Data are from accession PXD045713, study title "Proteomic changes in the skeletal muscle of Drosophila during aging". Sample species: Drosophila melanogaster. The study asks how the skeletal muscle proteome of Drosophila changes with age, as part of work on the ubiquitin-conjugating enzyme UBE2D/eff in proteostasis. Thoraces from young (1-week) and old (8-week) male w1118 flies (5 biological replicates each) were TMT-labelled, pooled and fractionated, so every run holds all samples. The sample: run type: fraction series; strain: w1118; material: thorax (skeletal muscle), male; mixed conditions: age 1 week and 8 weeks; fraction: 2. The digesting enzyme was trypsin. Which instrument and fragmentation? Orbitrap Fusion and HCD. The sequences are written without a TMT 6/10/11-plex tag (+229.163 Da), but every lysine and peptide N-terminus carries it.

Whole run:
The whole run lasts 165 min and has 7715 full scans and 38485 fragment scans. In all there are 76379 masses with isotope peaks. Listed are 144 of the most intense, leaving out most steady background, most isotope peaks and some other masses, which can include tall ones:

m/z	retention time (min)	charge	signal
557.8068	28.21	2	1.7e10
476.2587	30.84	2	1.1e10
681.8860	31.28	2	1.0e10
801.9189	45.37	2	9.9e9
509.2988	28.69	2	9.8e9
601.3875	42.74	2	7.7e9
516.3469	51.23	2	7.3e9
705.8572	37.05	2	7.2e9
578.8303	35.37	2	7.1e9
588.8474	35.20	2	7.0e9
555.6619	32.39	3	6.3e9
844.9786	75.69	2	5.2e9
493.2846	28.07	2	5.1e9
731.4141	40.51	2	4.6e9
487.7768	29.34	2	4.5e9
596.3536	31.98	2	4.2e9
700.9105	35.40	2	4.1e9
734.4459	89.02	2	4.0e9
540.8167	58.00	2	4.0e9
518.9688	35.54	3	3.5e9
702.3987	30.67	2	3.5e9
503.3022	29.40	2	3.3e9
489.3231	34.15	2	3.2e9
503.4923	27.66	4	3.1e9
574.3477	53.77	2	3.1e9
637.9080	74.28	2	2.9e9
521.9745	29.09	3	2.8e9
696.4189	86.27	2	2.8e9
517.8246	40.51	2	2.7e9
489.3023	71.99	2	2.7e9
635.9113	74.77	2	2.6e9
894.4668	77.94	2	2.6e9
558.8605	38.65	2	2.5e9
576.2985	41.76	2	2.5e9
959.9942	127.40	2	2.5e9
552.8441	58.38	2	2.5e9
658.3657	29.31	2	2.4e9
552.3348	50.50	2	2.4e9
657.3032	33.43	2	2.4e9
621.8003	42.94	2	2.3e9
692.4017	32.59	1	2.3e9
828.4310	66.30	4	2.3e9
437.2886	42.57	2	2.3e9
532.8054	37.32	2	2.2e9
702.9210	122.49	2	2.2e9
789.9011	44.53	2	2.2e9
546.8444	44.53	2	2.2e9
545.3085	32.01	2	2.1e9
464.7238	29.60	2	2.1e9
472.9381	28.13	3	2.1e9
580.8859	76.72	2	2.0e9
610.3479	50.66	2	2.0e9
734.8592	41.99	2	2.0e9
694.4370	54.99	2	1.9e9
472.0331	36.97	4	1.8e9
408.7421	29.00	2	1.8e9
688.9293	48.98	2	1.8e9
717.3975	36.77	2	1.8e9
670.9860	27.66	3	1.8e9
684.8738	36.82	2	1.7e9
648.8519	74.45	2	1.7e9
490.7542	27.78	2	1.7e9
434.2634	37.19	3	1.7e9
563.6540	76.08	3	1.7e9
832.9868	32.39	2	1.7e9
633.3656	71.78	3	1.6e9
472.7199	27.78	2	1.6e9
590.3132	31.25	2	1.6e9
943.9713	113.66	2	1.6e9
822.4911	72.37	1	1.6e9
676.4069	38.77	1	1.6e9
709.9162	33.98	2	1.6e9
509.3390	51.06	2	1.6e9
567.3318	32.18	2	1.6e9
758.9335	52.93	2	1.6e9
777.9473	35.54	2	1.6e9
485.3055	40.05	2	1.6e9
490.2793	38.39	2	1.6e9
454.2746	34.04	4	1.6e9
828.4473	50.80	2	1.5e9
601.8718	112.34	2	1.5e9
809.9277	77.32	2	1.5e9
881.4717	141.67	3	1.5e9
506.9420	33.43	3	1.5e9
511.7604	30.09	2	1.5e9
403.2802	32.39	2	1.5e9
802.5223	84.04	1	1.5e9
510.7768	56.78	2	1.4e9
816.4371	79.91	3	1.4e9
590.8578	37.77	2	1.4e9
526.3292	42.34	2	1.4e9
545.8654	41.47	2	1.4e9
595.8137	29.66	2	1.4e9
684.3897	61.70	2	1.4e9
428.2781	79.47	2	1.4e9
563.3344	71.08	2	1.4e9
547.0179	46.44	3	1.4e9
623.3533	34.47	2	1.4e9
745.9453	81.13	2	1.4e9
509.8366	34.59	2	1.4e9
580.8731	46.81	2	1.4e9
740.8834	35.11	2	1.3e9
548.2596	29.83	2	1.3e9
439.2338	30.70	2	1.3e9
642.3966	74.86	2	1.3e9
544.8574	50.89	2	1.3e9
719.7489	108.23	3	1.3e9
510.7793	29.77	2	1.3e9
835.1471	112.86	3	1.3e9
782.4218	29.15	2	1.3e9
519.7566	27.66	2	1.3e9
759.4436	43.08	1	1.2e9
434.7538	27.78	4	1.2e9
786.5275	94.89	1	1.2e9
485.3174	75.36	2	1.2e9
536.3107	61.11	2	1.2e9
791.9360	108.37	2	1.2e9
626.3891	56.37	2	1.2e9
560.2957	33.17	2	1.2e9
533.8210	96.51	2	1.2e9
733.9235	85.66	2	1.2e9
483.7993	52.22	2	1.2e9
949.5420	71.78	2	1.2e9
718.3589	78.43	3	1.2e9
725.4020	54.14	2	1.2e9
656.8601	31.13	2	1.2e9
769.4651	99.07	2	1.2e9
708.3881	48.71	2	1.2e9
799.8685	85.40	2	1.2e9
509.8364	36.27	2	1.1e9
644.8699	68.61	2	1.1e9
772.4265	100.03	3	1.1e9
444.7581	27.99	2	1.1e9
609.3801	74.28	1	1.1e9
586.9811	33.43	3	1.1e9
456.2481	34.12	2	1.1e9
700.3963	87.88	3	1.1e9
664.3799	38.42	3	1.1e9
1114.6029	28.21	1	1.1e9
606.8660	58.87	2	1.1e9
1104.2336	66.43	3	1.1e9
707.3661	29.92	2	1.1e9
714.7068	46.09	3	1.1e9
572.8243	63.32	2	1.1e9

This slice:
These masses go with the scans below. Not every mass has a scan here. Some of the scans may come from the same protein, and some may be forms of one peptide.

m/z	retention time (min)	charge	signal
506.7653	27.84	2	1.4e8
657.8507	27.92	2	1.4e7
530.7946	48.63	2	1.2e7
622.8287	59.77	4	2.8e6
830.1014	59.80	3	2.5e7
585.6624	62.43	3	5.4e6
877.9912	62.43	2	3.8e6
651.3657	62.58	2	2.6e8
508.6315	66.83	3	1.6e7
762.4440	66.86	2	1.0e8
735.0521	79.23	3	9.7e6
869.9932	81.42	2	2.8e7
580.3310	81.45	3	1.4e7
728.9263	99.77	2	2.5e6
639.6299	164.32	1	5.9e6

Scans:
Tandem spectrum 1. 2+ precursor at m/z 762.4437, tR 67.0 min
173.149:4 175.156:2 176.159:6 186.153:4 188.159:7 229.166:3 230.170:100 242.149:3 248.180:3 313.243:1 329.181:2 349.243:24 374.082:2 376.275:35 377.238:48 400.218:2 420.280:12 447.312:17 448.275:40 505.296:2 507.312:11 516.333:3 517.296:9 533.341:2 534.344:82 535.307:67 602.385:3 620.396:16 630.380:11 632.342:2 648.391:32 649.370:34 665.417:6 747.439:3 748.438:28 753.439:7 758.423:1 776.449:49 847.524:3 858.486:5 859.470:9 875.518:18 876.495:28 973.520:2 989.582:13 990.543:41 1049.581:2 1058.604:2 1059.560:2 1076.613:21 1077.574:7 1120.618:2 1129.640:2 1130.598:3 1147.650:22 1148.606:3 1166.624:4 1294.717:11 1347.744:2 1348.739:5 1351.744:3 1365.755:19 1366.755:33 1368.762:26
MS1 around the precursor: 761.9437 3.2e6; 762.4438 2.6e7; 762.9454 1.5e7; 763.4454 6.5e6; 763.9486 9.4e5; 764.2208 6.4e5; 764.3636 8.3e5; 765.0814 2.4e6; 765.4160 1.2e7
Top hit: FASIQVDSAK, probability 0.99
Protein: 26S proteasome non-ATPase regulatory subunit 2 (Rpn1, Q9VW54)
Peaks accounted for: 230.170 cleaved tag, 242.149 int IQ, 329.181 int SIQ, 349.243 a1, 376.275 y1, 377.238 b1, 400.218 int ASIQ, 420.280 a2, 447.312 y2, 448.275 b2, 507.312 a3, 516.333 y3-H2O, 517.296 b3-H2O, 534.344 y3, 535.307 b3, 620.396 a4, 630.380 b4-H2O, 632.342 y4-NH3, 648.391 b4, 649.370 y4, 748.438 y5, 753.439 precursor-H2O²⁺, 776.449 b5, 847.524 a6, 858.486 b6-NH3, 859.470 y6-NH3, 875.518 b6, 876.495 y6, 973.520 b7-NH3, 989.582 y7, 990.543 b7, 1049.581 a8, 1058.604 y8-H2O, 1059.560 b8-H2O, 1076.613 y8, 1077.574 b8, 1120.618 a9, 1129.640 y9-H2O, 1130.598 b9-H2O, 1147.650 y9, 1148.606 b9

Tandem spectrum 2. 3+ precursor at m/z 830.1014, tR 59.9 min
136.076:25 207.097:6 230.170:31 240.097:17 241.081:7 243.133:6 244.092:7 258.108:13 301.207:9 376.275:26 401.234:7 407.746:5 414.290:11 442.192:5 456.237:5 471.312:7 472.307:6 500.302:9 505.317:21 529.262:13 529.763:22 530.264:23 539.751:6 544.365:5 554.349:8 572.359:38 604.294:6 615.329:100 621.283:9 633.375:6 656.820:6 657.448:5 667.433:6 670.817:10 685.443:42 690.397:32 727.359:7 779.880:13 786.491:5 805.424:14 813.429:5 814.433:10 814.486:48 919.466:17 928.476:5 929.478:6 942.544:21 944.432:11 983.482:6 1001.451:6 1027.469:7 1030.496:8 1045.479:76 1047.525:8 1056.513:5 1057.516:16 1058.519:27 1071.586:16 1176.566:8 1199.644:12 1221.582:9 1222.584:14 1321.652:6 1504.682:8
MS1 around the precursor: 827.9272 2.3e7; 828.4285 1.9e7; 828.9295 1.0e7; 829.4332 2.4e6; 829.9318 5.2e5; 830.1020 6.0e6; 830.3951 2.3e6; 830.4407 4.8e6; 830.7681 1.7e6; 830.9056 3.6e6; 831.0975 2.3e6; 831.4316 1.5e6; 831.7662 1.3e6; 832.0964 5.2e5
Top hit: AIGTLEQEQLEQNDGQEK, probability 0.99
Protein: La-related protein 1 (larp, Q9VAW5)
Peaks accounted for: 230.170 cleaved tag, 301.207 b1, 376.275 y1, 414.290 b2, 471.312 b3, 505.317 y2, 544.365 a4, 554.349 b4-H2O, 572.359 b4, 633.375 y3, 657.448 a5, 667.433 b5-H2O, 685.443 b5, 690.397 y4, 786.491 a6, 805.424 y5, 814.486 b6, 919.466 y6, 942.544 b7, 1030.496 y7-NH3, 1047.525 y7, 1071.586 b8, 1176.566 y8, 1199.644 b9

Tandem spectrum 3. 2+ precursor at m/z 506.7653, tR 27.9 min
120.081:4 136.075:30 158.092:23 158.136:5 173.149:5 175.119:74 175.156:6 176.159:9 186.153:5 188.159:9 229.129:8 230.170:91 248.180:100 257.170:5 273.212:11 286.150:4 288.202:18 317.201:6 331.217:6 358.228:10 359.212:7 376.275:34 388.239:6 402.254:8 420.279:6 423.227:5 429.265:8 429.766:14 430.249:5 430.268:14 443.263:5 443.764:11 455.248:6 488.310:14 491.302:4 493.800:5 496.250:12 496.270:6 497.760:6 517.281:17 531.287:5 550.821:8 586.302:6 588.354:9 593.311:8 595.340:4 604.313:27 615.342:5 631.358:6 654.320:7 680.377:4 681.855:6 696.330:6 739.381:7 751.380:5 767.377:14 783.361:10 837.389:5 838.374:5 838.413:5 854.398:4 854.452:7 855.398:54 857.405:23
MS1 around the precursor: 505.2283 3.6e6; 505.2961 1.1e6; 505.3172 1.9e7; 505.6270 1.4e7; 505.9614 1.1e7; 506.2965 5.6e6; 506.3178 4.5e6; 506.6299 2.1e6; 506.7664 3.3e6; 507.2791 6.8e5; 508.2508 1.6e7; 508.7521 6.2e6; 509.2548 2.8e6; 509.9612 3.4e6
Top hit: SAESYAR, probability 0.95
Protein: LP03867p (Dmel\CG3517, Q9VDW9)
Peaks accounted for: 136.075 Y immonium, 158.092 y1-NH3, 175.119 y1, 229.129 y2-NH3, 230.170 cleaved tag, 317.201 b1, 388.239 b2, 496.250 y4, 497.760 precursor-H2O²⁺, 517.281 b3, 586.302 b4-H2O, 604.313 b4, 696.330 y6, 739.381 a5, 767.377 b5, 838.413 b6

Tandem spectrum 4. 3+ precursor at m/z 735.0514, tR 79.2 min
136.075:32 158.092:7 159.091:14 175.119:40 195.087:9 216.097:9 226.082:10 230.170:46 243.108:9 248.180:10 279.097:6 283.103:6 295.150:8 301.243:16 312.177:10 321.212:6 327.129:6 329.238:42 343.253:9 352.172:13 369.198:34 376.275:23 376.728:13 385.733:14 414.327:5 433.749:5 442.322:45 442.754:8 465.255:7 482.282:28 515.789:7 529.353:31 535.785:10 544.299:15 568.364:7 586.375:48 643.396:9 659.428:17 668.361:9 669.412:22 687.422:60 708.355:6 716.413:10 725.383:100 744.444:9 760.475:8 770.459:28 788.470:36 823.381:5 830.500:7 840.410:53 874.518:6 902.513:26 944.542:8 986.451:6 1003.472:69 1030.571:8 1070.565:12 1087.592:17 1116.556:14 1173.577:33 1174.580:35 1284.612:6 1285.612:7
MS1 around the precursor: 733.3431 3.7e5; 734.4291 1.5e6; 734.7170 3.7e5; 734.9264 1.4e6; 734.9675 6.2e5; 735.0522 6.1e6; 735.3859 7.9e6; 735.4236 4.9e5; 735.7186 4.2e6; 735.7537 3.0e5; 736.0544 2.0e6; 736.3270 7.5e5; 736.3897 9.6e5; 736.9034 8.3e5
Top hit: VISGTTNQGLYDGWLGHR, probability 0.99
Protein: Uncharacterized protein, isoform B (Dmel\CG7408, Q9VVM1)
Peaks accounted for: 136.075 Y immonium, 158.092 y1-NH3, 159.091 W immonium, 175.119 y1, 195.087 int GH, 216.097 int TN, 230.170 cleaved tag, 243.108 int NQ, 279.097 int YD, 295.150 y2-NH3, 301.243 a1, 312.177 y2, 329.238 b1, 352.172 y3-NH3, 369.198 y3, 414.327 a2, 442.322 b2, 465.255 y4-NH3, 482.282 y4, 529.353 b3, 568.364 b4-H2O, 586.375 b4, 659.428 a5, 668.361 y5, 669.412 b5-H2O, 687.422 b5, 725.383 y6, 760.475 a6, 770.459 b6-H2O, 788.470 b6, 823.381 y7-NH3, 840.410 y7, 874.518 a7, 902.513 b7, 986.451 y8-NH3, 1003.472 y8, 1030.571 b8, 1070.565 b9-NH3, 1087.592 b9, 1116.556 y9, 1173.577 y10, 1174.580 y10 iso1, 1284.612 y11-NH3, 1285.612 y11-NH3 iso1

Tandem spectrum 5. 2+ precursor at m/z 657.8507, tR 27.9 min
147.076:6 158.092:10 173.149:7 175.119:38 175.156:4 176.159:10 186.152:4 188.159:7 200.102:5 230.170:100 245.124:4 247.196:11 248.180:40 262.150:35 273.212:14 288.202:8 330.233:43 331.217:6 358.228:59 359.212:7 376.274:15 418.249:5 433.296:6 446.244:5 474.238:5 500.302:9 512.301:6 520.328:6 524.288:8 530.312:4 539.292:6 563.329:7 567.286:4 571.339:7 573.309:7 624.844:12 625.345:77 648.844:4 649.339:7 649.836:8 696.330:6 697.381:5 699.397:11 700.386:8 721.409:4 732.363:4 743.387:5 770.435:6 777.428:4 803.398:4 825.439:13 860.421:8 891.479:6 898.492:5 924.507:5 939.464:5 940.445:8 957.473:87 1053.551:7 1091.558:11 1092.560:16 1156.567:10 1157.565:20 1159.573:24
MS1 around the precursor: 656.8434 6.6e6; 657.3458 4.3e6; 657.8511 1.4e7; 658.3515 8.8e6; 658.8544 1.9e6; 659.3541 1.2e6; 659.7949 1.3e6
Top hit: QPGAGGAGVESR, probability 0.99
Protein: La-related protein 1 (larp, Q9VAW5)
Peaks accounted for: 158.092 y1-NH3, 175.119 y1, 230.170 cleaved tag, 245.124 y2-NH3, 262.150 y2, 330.233 a1, 358.228 b1, 512.301 b3, 648.844 precursor-H2O²⁺, 649.339 precursor-NH3²⁺, 649.836 precursor-NH3²⁺ iso1, 697.381 b6, 732.363 y8, 803.398 y9, 825.439 b8, 860.421 y10, 924.507 b9, 939.464 y11-H2O, 940.445 y11-NH3, 957.473 y11, 1053.551 b10

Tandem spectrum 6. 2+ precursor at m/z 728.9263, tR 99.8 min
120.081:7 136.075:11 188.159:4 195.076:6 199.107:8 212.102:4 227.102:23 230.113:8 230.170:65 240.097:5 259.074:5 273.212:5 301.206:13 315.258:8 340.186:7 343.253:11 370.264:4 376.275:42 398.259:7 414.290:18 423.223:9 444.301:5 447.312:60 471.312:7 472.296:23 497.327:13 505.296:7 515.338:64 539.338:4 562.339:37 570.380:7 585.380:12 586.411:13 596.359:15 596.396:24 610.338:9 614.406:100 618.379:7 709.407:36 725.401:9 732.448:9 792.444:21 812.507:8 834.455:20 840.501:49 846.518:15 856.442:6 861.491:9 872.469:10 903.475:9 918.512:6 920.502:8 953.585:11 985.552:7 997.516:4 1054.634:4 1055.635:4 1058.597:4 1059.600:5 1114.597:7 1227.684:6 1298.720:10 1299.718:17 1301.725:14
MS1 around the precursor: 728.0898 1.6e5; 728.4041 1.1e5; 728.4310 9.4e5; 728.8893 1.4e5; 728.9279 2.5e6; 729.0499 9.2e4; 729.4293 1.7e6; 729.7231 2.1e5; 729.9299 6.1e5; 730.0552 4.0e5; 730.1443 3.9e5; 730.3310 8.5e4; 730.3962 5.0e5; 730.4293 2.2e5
Top hit: LELFEGYK, probability 0.99
Protein: La-related protein 1 (larp, Q9VAW5)
Peaks accounted for: 120.081 F immonium, 136.075 Y immonium, 230.170 cleaved tag, 315.258 a1, 343.253 b1, 376.275 y1, 444.301 a2, 472.296 b2, 539.338 y2, 585.380 b3, 596.359 y3, 725.401 y4, 732.448 b4, 861.491 b5, 872.469 y5, 918.512 b6, 985.552 y6, 1114.597 y7

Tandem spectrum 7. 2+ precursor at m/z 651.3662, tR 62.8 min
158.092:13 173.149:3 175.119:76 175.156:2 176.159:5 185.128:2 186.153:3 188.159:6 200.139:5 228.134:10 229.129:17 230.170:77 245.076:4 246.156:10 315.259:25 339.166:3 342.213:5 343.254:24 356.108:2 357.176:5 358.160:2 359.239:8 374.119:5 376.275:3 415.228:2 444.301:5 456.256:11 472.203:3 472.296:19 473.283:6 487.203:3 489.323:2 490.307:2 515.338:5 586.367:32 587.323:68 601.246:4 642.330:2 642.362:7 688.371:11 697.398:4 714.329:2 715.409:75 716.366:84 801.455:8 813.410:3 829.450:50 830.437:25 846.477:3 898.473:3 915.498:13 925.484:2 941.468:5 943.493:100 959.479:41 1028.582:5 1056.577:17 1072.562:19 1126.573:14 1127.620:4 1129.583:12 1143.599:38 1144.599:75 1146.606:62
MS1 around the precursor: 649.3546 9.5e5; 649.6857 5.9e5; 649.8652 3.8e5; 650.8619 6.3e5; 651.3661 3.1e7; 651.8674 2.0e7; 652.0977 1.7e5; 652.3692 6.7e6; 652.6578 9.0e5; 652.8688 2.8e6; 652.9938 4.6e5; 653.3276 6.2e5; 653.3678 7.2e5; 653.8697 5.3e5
Top hit: IEDELNIAR, probability 0.99
Protein: Charged multivesicular body protein 4 (shrb, Q8T0Q4)
Peaks accounted for: 158.092 y1-NH3, 175.119 y1, 185.128 int IA, 200.139 int LN-CO, 228.134 int LN, 229.129 y2-NH3, 230.170 cleaved tag, 245.076 int ED, 246.156 y2, 315.259 a1, 339.166 int ELN-H2O, 342.213 y3-NH3, 343.254 b1, 356.108 int EDE-H2O, 357.176 int ELN, 358.160 int DEL, 359.239 y3, 374.119 int EDE, 444.301 a2, 456.256 y4-NH3, 472.203 int DELN, 472.296 b2, 473.283 y4, 487.203 int EDEL, 586.367 y5, 587.323 b3, 642.362 precursor-H2O²⁺, 688.371 a4, 697.398 y6-H2O, 715.409 y6, 716.366 b4, 801.455 a5, 813.410 y7-NH3, 829.450 b5, 830.437 y7, 915.498 a6, 925.484 b6-H2O, 941.468 y8-H2O, 943.493 b6, 959.479 y8, 1028.582 a7, 1056.577 b7, 1127.620 b8

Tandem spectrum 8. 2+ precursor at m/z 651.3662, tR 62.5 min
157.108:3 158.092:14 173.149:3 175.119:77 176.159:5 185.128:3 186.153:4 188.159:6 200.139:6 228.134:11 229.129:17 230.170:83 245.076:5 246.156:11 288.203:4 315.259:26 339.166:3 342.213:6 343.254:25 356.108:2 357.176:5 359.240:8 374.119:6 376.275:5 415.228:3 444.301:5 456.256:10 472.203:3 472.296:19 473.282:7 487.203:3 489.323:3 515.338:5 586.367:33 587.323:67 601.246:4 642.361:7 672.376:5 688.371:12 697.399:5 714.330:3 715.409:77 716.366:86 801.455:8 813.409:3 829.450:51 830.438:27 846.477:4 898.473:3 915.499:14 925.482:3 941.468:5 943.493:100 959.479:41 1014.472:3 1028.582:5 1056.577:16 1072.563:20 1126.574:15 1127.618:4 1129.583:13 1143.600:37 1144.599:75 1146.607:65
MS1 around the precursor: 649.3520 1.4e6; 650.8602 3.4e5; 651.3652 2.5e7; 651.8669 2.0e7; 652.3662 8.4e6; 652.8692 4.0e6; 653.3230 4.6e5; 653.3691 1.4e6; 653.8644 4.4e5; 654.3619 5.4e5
Same precursor as scan 7 and at about the same time. Recurring here: scan 7's y1, y2, y3, y4, y5, y6, y7 and y8.
Top hit: IEDELNIAR, probability 0.99
Protein: Charged multivesicular body protein 4 (shrb, Q8T0Q4)
Peaks accounted for: 157.108 y1-H2O, 158.092 y1-NH3, 175.119 y1, 185.128 int IA, 200.139 int LN-CO, 228.134 int LN, 229.129 y2-NH3, 230.170 cleaved tag, 245.076 int ED, 246.156 y2, 315.259 a1, 339.166 int ELN-H2O, 342.213 y3-NH3, 343.254 b1, 356.108 int EDE-H2O, 357.176 int ELN, 359.240 y3, 374.119 int EDE, 444.301 a2, 456.256 y4-NH3, 472.203 int DELN, 472.296 b2, 473.282 y4, 487.203 int EDEL, 586.367 y5, 587.323 b3, 642.361 precursor-H2O²⁺, 688.371 a4, 697.399 y6-H2O, 715.409 y6, 716.366 b4, 801.455 a5, 813.409 y7-NH3, 829.450 b5, 830.438 y7, 915.499 a6, 925.482 b6-H2O, 941.468 y8-H2O, 943.493 b6, 959.479 y8, 1028.582 a7, 1056.577 b7, 1127.618 b8

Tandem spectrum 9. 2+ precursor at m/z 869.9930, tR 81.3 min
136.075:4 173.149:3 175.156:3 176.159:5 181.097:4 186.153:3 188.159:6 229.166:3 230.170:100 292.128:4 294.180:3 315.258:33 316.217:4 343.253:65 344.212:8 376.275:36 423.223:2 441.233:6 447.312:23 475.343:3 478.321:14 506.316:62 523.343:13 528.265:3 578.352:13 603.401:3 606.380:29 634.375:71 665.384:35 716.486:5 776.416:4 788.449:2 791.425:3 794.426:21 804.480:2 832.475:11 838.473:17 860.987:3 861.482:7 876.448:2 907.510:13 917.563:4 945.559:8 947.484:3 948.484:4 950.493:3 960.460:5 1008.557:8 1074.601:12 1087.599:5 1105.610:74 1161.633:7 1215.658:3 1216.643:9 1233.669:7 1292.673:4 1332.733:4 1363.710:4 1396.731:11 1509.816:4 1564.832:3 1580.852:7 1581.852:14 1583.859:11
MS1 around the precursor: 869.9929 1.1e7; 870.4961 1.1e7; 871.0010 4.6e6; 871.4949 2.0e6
Top hit: LYQPTLESMAK, probability 0.99
Protein: 26S proteasome non-ATPase regulatory subunit 2 (Rpn1, Q9VW54)
Peaks accounted for: 136.075 Y immonium, 230.170 cleaved tag, 292.128 int YQ, 315.258 a1, 343.253 b1, 376.275 y1, 441.233 int PTLE, 447.312 y2, 478.321 a2, 506.316 b2, 528.265 int PTLES, 578.352 y3, 606.380 a3, 634.375 b3, 665.384 y4, 776.416 y5-H2O, 794.426 y5, 804.480 a5, 832.475 b5, 860.987 precursor-H2O²⁺, 861.482 precursor-NH3²⁺, 907.510 y6, 917.563 a6, 945.559 b6, 1008.557 y7, 1074.601 b7, 1087.599 y8-H2O, 1105.610 y8, 1161.633 b8, 1215.658 y9-H2O, 1216.643 y9-NH3, 1233.669 y9, 1292.673 b9, 1363.710 b10, 1396.731 y10

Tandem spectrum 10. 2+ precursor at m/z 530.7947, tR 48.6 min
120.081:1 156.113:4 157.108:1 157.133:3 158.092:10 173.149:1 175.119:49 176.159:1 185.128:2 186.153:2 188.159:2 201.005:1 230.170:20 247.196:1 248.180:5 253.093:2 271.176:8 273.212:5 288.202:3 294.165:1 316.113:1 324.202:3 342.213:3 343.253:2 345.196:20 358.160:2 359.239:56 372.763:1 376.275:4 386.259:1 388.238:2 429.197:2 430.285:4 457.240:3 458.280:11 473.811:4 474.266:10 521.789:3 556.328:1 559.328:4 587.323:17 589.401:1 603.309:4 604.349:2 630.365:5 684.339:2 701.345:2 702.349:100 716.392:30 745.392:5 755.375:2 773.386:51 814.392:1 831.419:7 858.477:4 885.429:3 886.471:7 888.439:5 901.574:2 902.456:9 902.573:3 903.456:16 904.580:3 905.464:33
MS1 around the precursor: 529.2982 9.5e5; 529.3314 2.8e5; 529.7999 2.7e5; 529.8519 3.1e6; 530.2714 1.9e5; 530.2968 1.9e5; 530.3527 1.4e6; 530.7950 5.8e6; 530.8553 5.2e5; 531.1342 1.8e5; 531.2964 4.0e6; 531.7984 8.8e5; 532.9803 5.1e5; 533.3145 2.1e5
Top hit: DLEDALR, probability 0.99
Protein: hydroxymethylbilane synthase (Hmbs, Q9W0G4)
Peaks accounted for: 157.108 y1-H2O, 157.133 int AL-CO, 158.092 y1-NH3, 175.119 y1, 185.128 int AL, 230.170 cleaved tag, 271.176 y2-NH3, 288.202 y2, 316.113 int EDA, 342.213 y3-NH3, 345.196 b1, 358.160 int LED, 359.239 y3, 429.197 int LEDA, 430.285 a2, 457.240 y4-NH3, 458.280 b2, 474.266 y4, 521.789 precursor-H2O²⁺, 559.328 a3, 587.323 b3, 603.309 y5, 684.339 b4-H2O, 702.349 b4, 716.392 y6, 745.392 a5, 755.375 b5-H2O, 773.386 b5, 858.477 a6, 886.471 b6

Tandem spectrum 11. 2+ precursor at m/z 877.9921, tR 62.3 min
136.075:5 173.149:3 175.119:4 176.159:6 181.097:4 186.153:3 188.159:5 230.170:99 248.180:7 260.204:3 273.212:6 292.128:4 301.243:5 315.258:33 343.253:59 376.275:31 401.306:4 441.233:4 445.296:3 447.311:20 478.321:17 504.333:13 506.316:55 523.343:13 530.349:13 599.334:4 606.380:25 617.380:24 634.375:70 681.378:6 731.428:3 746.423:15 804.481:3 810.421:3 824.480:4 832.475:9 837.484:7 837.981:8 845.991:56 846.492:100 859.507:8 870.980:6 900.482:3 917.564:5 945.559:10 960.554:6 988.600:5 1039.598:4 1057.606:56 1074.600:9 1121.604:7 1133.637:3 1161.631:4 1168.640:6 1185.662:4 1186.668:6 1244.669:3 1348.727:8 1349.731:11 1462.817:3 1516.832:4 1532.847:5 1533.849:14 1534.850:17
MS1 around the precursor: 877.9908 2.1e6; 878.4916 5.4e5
Against scan 9, the neutral mass is about 16.00 Da heavier. Recurring here: scan 9's b2, b3, b5, b6, b7, b8, y1 and y2. Moved by the same mass: that scan's y4 to 681.378, y5 to 810.421, y8 to 1121.604.
Top hit: LYQPTLESM[+15.9949]AK, probability 0.99
Protein: 26S proteasome non-ATPase regulatory subunit 2 (Rpn1, Q9VW54)
Peaks accounted for: 136.075 Y immonium, 230.170 cleaved tag, 315.258 a1, 343.253 b1, 376.275 y1, 441.233 int PTLE, 447.311 y2, 478.321 a2, 506.316 b2, 530.349 y3-CH4SO, 606.380 a3, 617.380 y4-CH4SO, 634.375 b3, 681.378 y4, 731.428 b4, 746.423 y5-CH4SO, 804.481 a5, 810.421 y5, 832.475 b5, 845.991 precursor-CH4SO²⁺, 846.492 precursor-CH4SO²⁺ iso1, 859.507 y6-CH4SO, 917.564 a6, 945.559 b6, 960.554 y7-CH4SO, 1057.606 y8-CH4SO, 1074.600 b7, 1121.604 y8, 1133.637 a8, 1161.631 b8, 1185.662 y9-CH4SO, 1186.668 y9-CH4SO iso1, 1244.669 b9-CH4SO, 1348.727 y10-CH4SO, 1349.731 y10-CH4SO iso1

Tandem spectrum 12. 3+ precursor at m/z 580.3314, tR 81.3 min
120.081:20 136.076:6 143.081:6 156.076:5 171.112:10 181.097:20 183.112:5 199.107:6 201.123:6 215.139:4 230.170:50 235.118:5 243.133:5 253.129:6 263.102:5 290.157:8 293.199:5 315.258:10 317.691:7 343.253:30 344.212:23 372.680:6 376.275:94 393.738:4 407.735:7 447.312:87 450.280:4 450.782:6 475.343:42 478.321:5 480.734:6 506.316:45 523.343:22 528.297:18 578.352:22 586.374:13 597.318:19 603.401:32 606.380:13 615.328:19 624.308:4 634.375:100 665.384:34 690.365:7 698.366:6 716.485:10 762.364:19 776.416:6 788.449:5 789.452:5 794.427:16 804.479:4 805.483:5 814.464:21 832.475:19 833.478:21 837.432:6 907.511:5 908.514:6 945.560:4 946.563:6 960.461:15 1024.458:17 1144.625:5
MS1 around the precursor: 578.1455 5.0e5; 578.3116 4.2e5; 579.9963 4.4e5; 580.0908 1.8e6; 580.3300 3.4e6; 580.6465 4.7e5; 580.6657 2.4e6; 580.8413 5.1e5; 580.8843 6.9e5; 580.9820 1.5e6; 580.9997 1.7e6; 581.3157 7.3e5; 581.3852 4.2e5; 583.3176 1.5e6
Same neutral mass as scan 9, in a different charge state and at about the same time. Shared peaks include that scan's b5, b6, y1, y2, y3, y4, y5 and y6.
Top hit: LYQPTLESMAK, probability 0.99
Protein: 26S proteasome non-ATPase regulatory subunit 2 (Rpn1, Q9VW54)
Peaks accounted for: 136.076 Y immonium, 171.112 int PT-CO, 181.097 int PT-H2O, 199.107 int PT, 215.139 int TL, 230.170 cleaved tag, 243.133 int LE, 315.258 a1, 343.253 b1, 376.275 y1, 447.312 y2, 478.321 a2, 506.316 b2, 578.352 y3, 606.380 a3, 634.375 b3, 665.384 y4, 776.416 y5-H2O, 794.427 y5, 804.479 a5, 814.464 b5-H2O, 832.475 b5, 907.511 y6, 945.560 b6

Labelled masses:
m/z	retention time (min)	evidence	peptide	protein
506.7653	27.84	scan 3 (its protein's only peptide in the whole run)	SAESYAR	LP03867p (Q9VDW9) (rests on one peptide)
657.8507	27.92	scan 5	QPGAGGAGVESR	larp
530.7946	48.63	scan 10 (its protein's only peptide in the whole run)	DLEDALR	Hmbs (rests on one peptide)
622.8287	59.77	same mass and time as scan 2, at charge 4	AIGTLEQEQLEQNDGQEK	larp
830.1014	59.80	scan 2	AIGTLEQEQLEQNDGQEK	larp
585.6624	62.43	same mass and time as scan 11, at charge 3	LYQPTLESM[+15.9949]AK	Rpn1
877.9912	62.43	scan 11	LYQPTLESM[+15.9949]AK	Rpn1
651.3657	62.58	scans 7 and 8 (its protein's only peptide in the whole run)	IEDELNIAR	shrb (rests on one peptide)
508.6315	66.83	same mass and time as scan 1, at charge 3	FASIQVDSAK	Rpn1
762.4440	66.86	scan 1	FASIQVDSAK	Rpn1
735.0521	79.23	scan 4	VISGTTNQGLYDGWLGHR	Uncharacterized protein, isoform B (Q9VVM1)
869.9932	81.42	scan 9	LYQPTLESMAK	Rpn1
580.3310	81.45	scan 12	LYQPTLESMAK	Rpn1
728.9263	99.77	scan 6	LELFEGYK	larp
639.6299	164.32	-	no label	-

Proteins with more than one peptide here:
- Scans 1, 9, 11 and 12: 2 peptides of 26S proteasome non-ATPase regulatory subunit 2 (Rpn1, Q9VW54). These scans cover residues 68-78 and 356-365 of its 919 residues.
- Scans 2, 5 and 6: 3 peptides of La-related protein 1 (larp, Q9VAW5). These scans cover residues 579-590, 793-800 and 825-842 of its 1673 residues.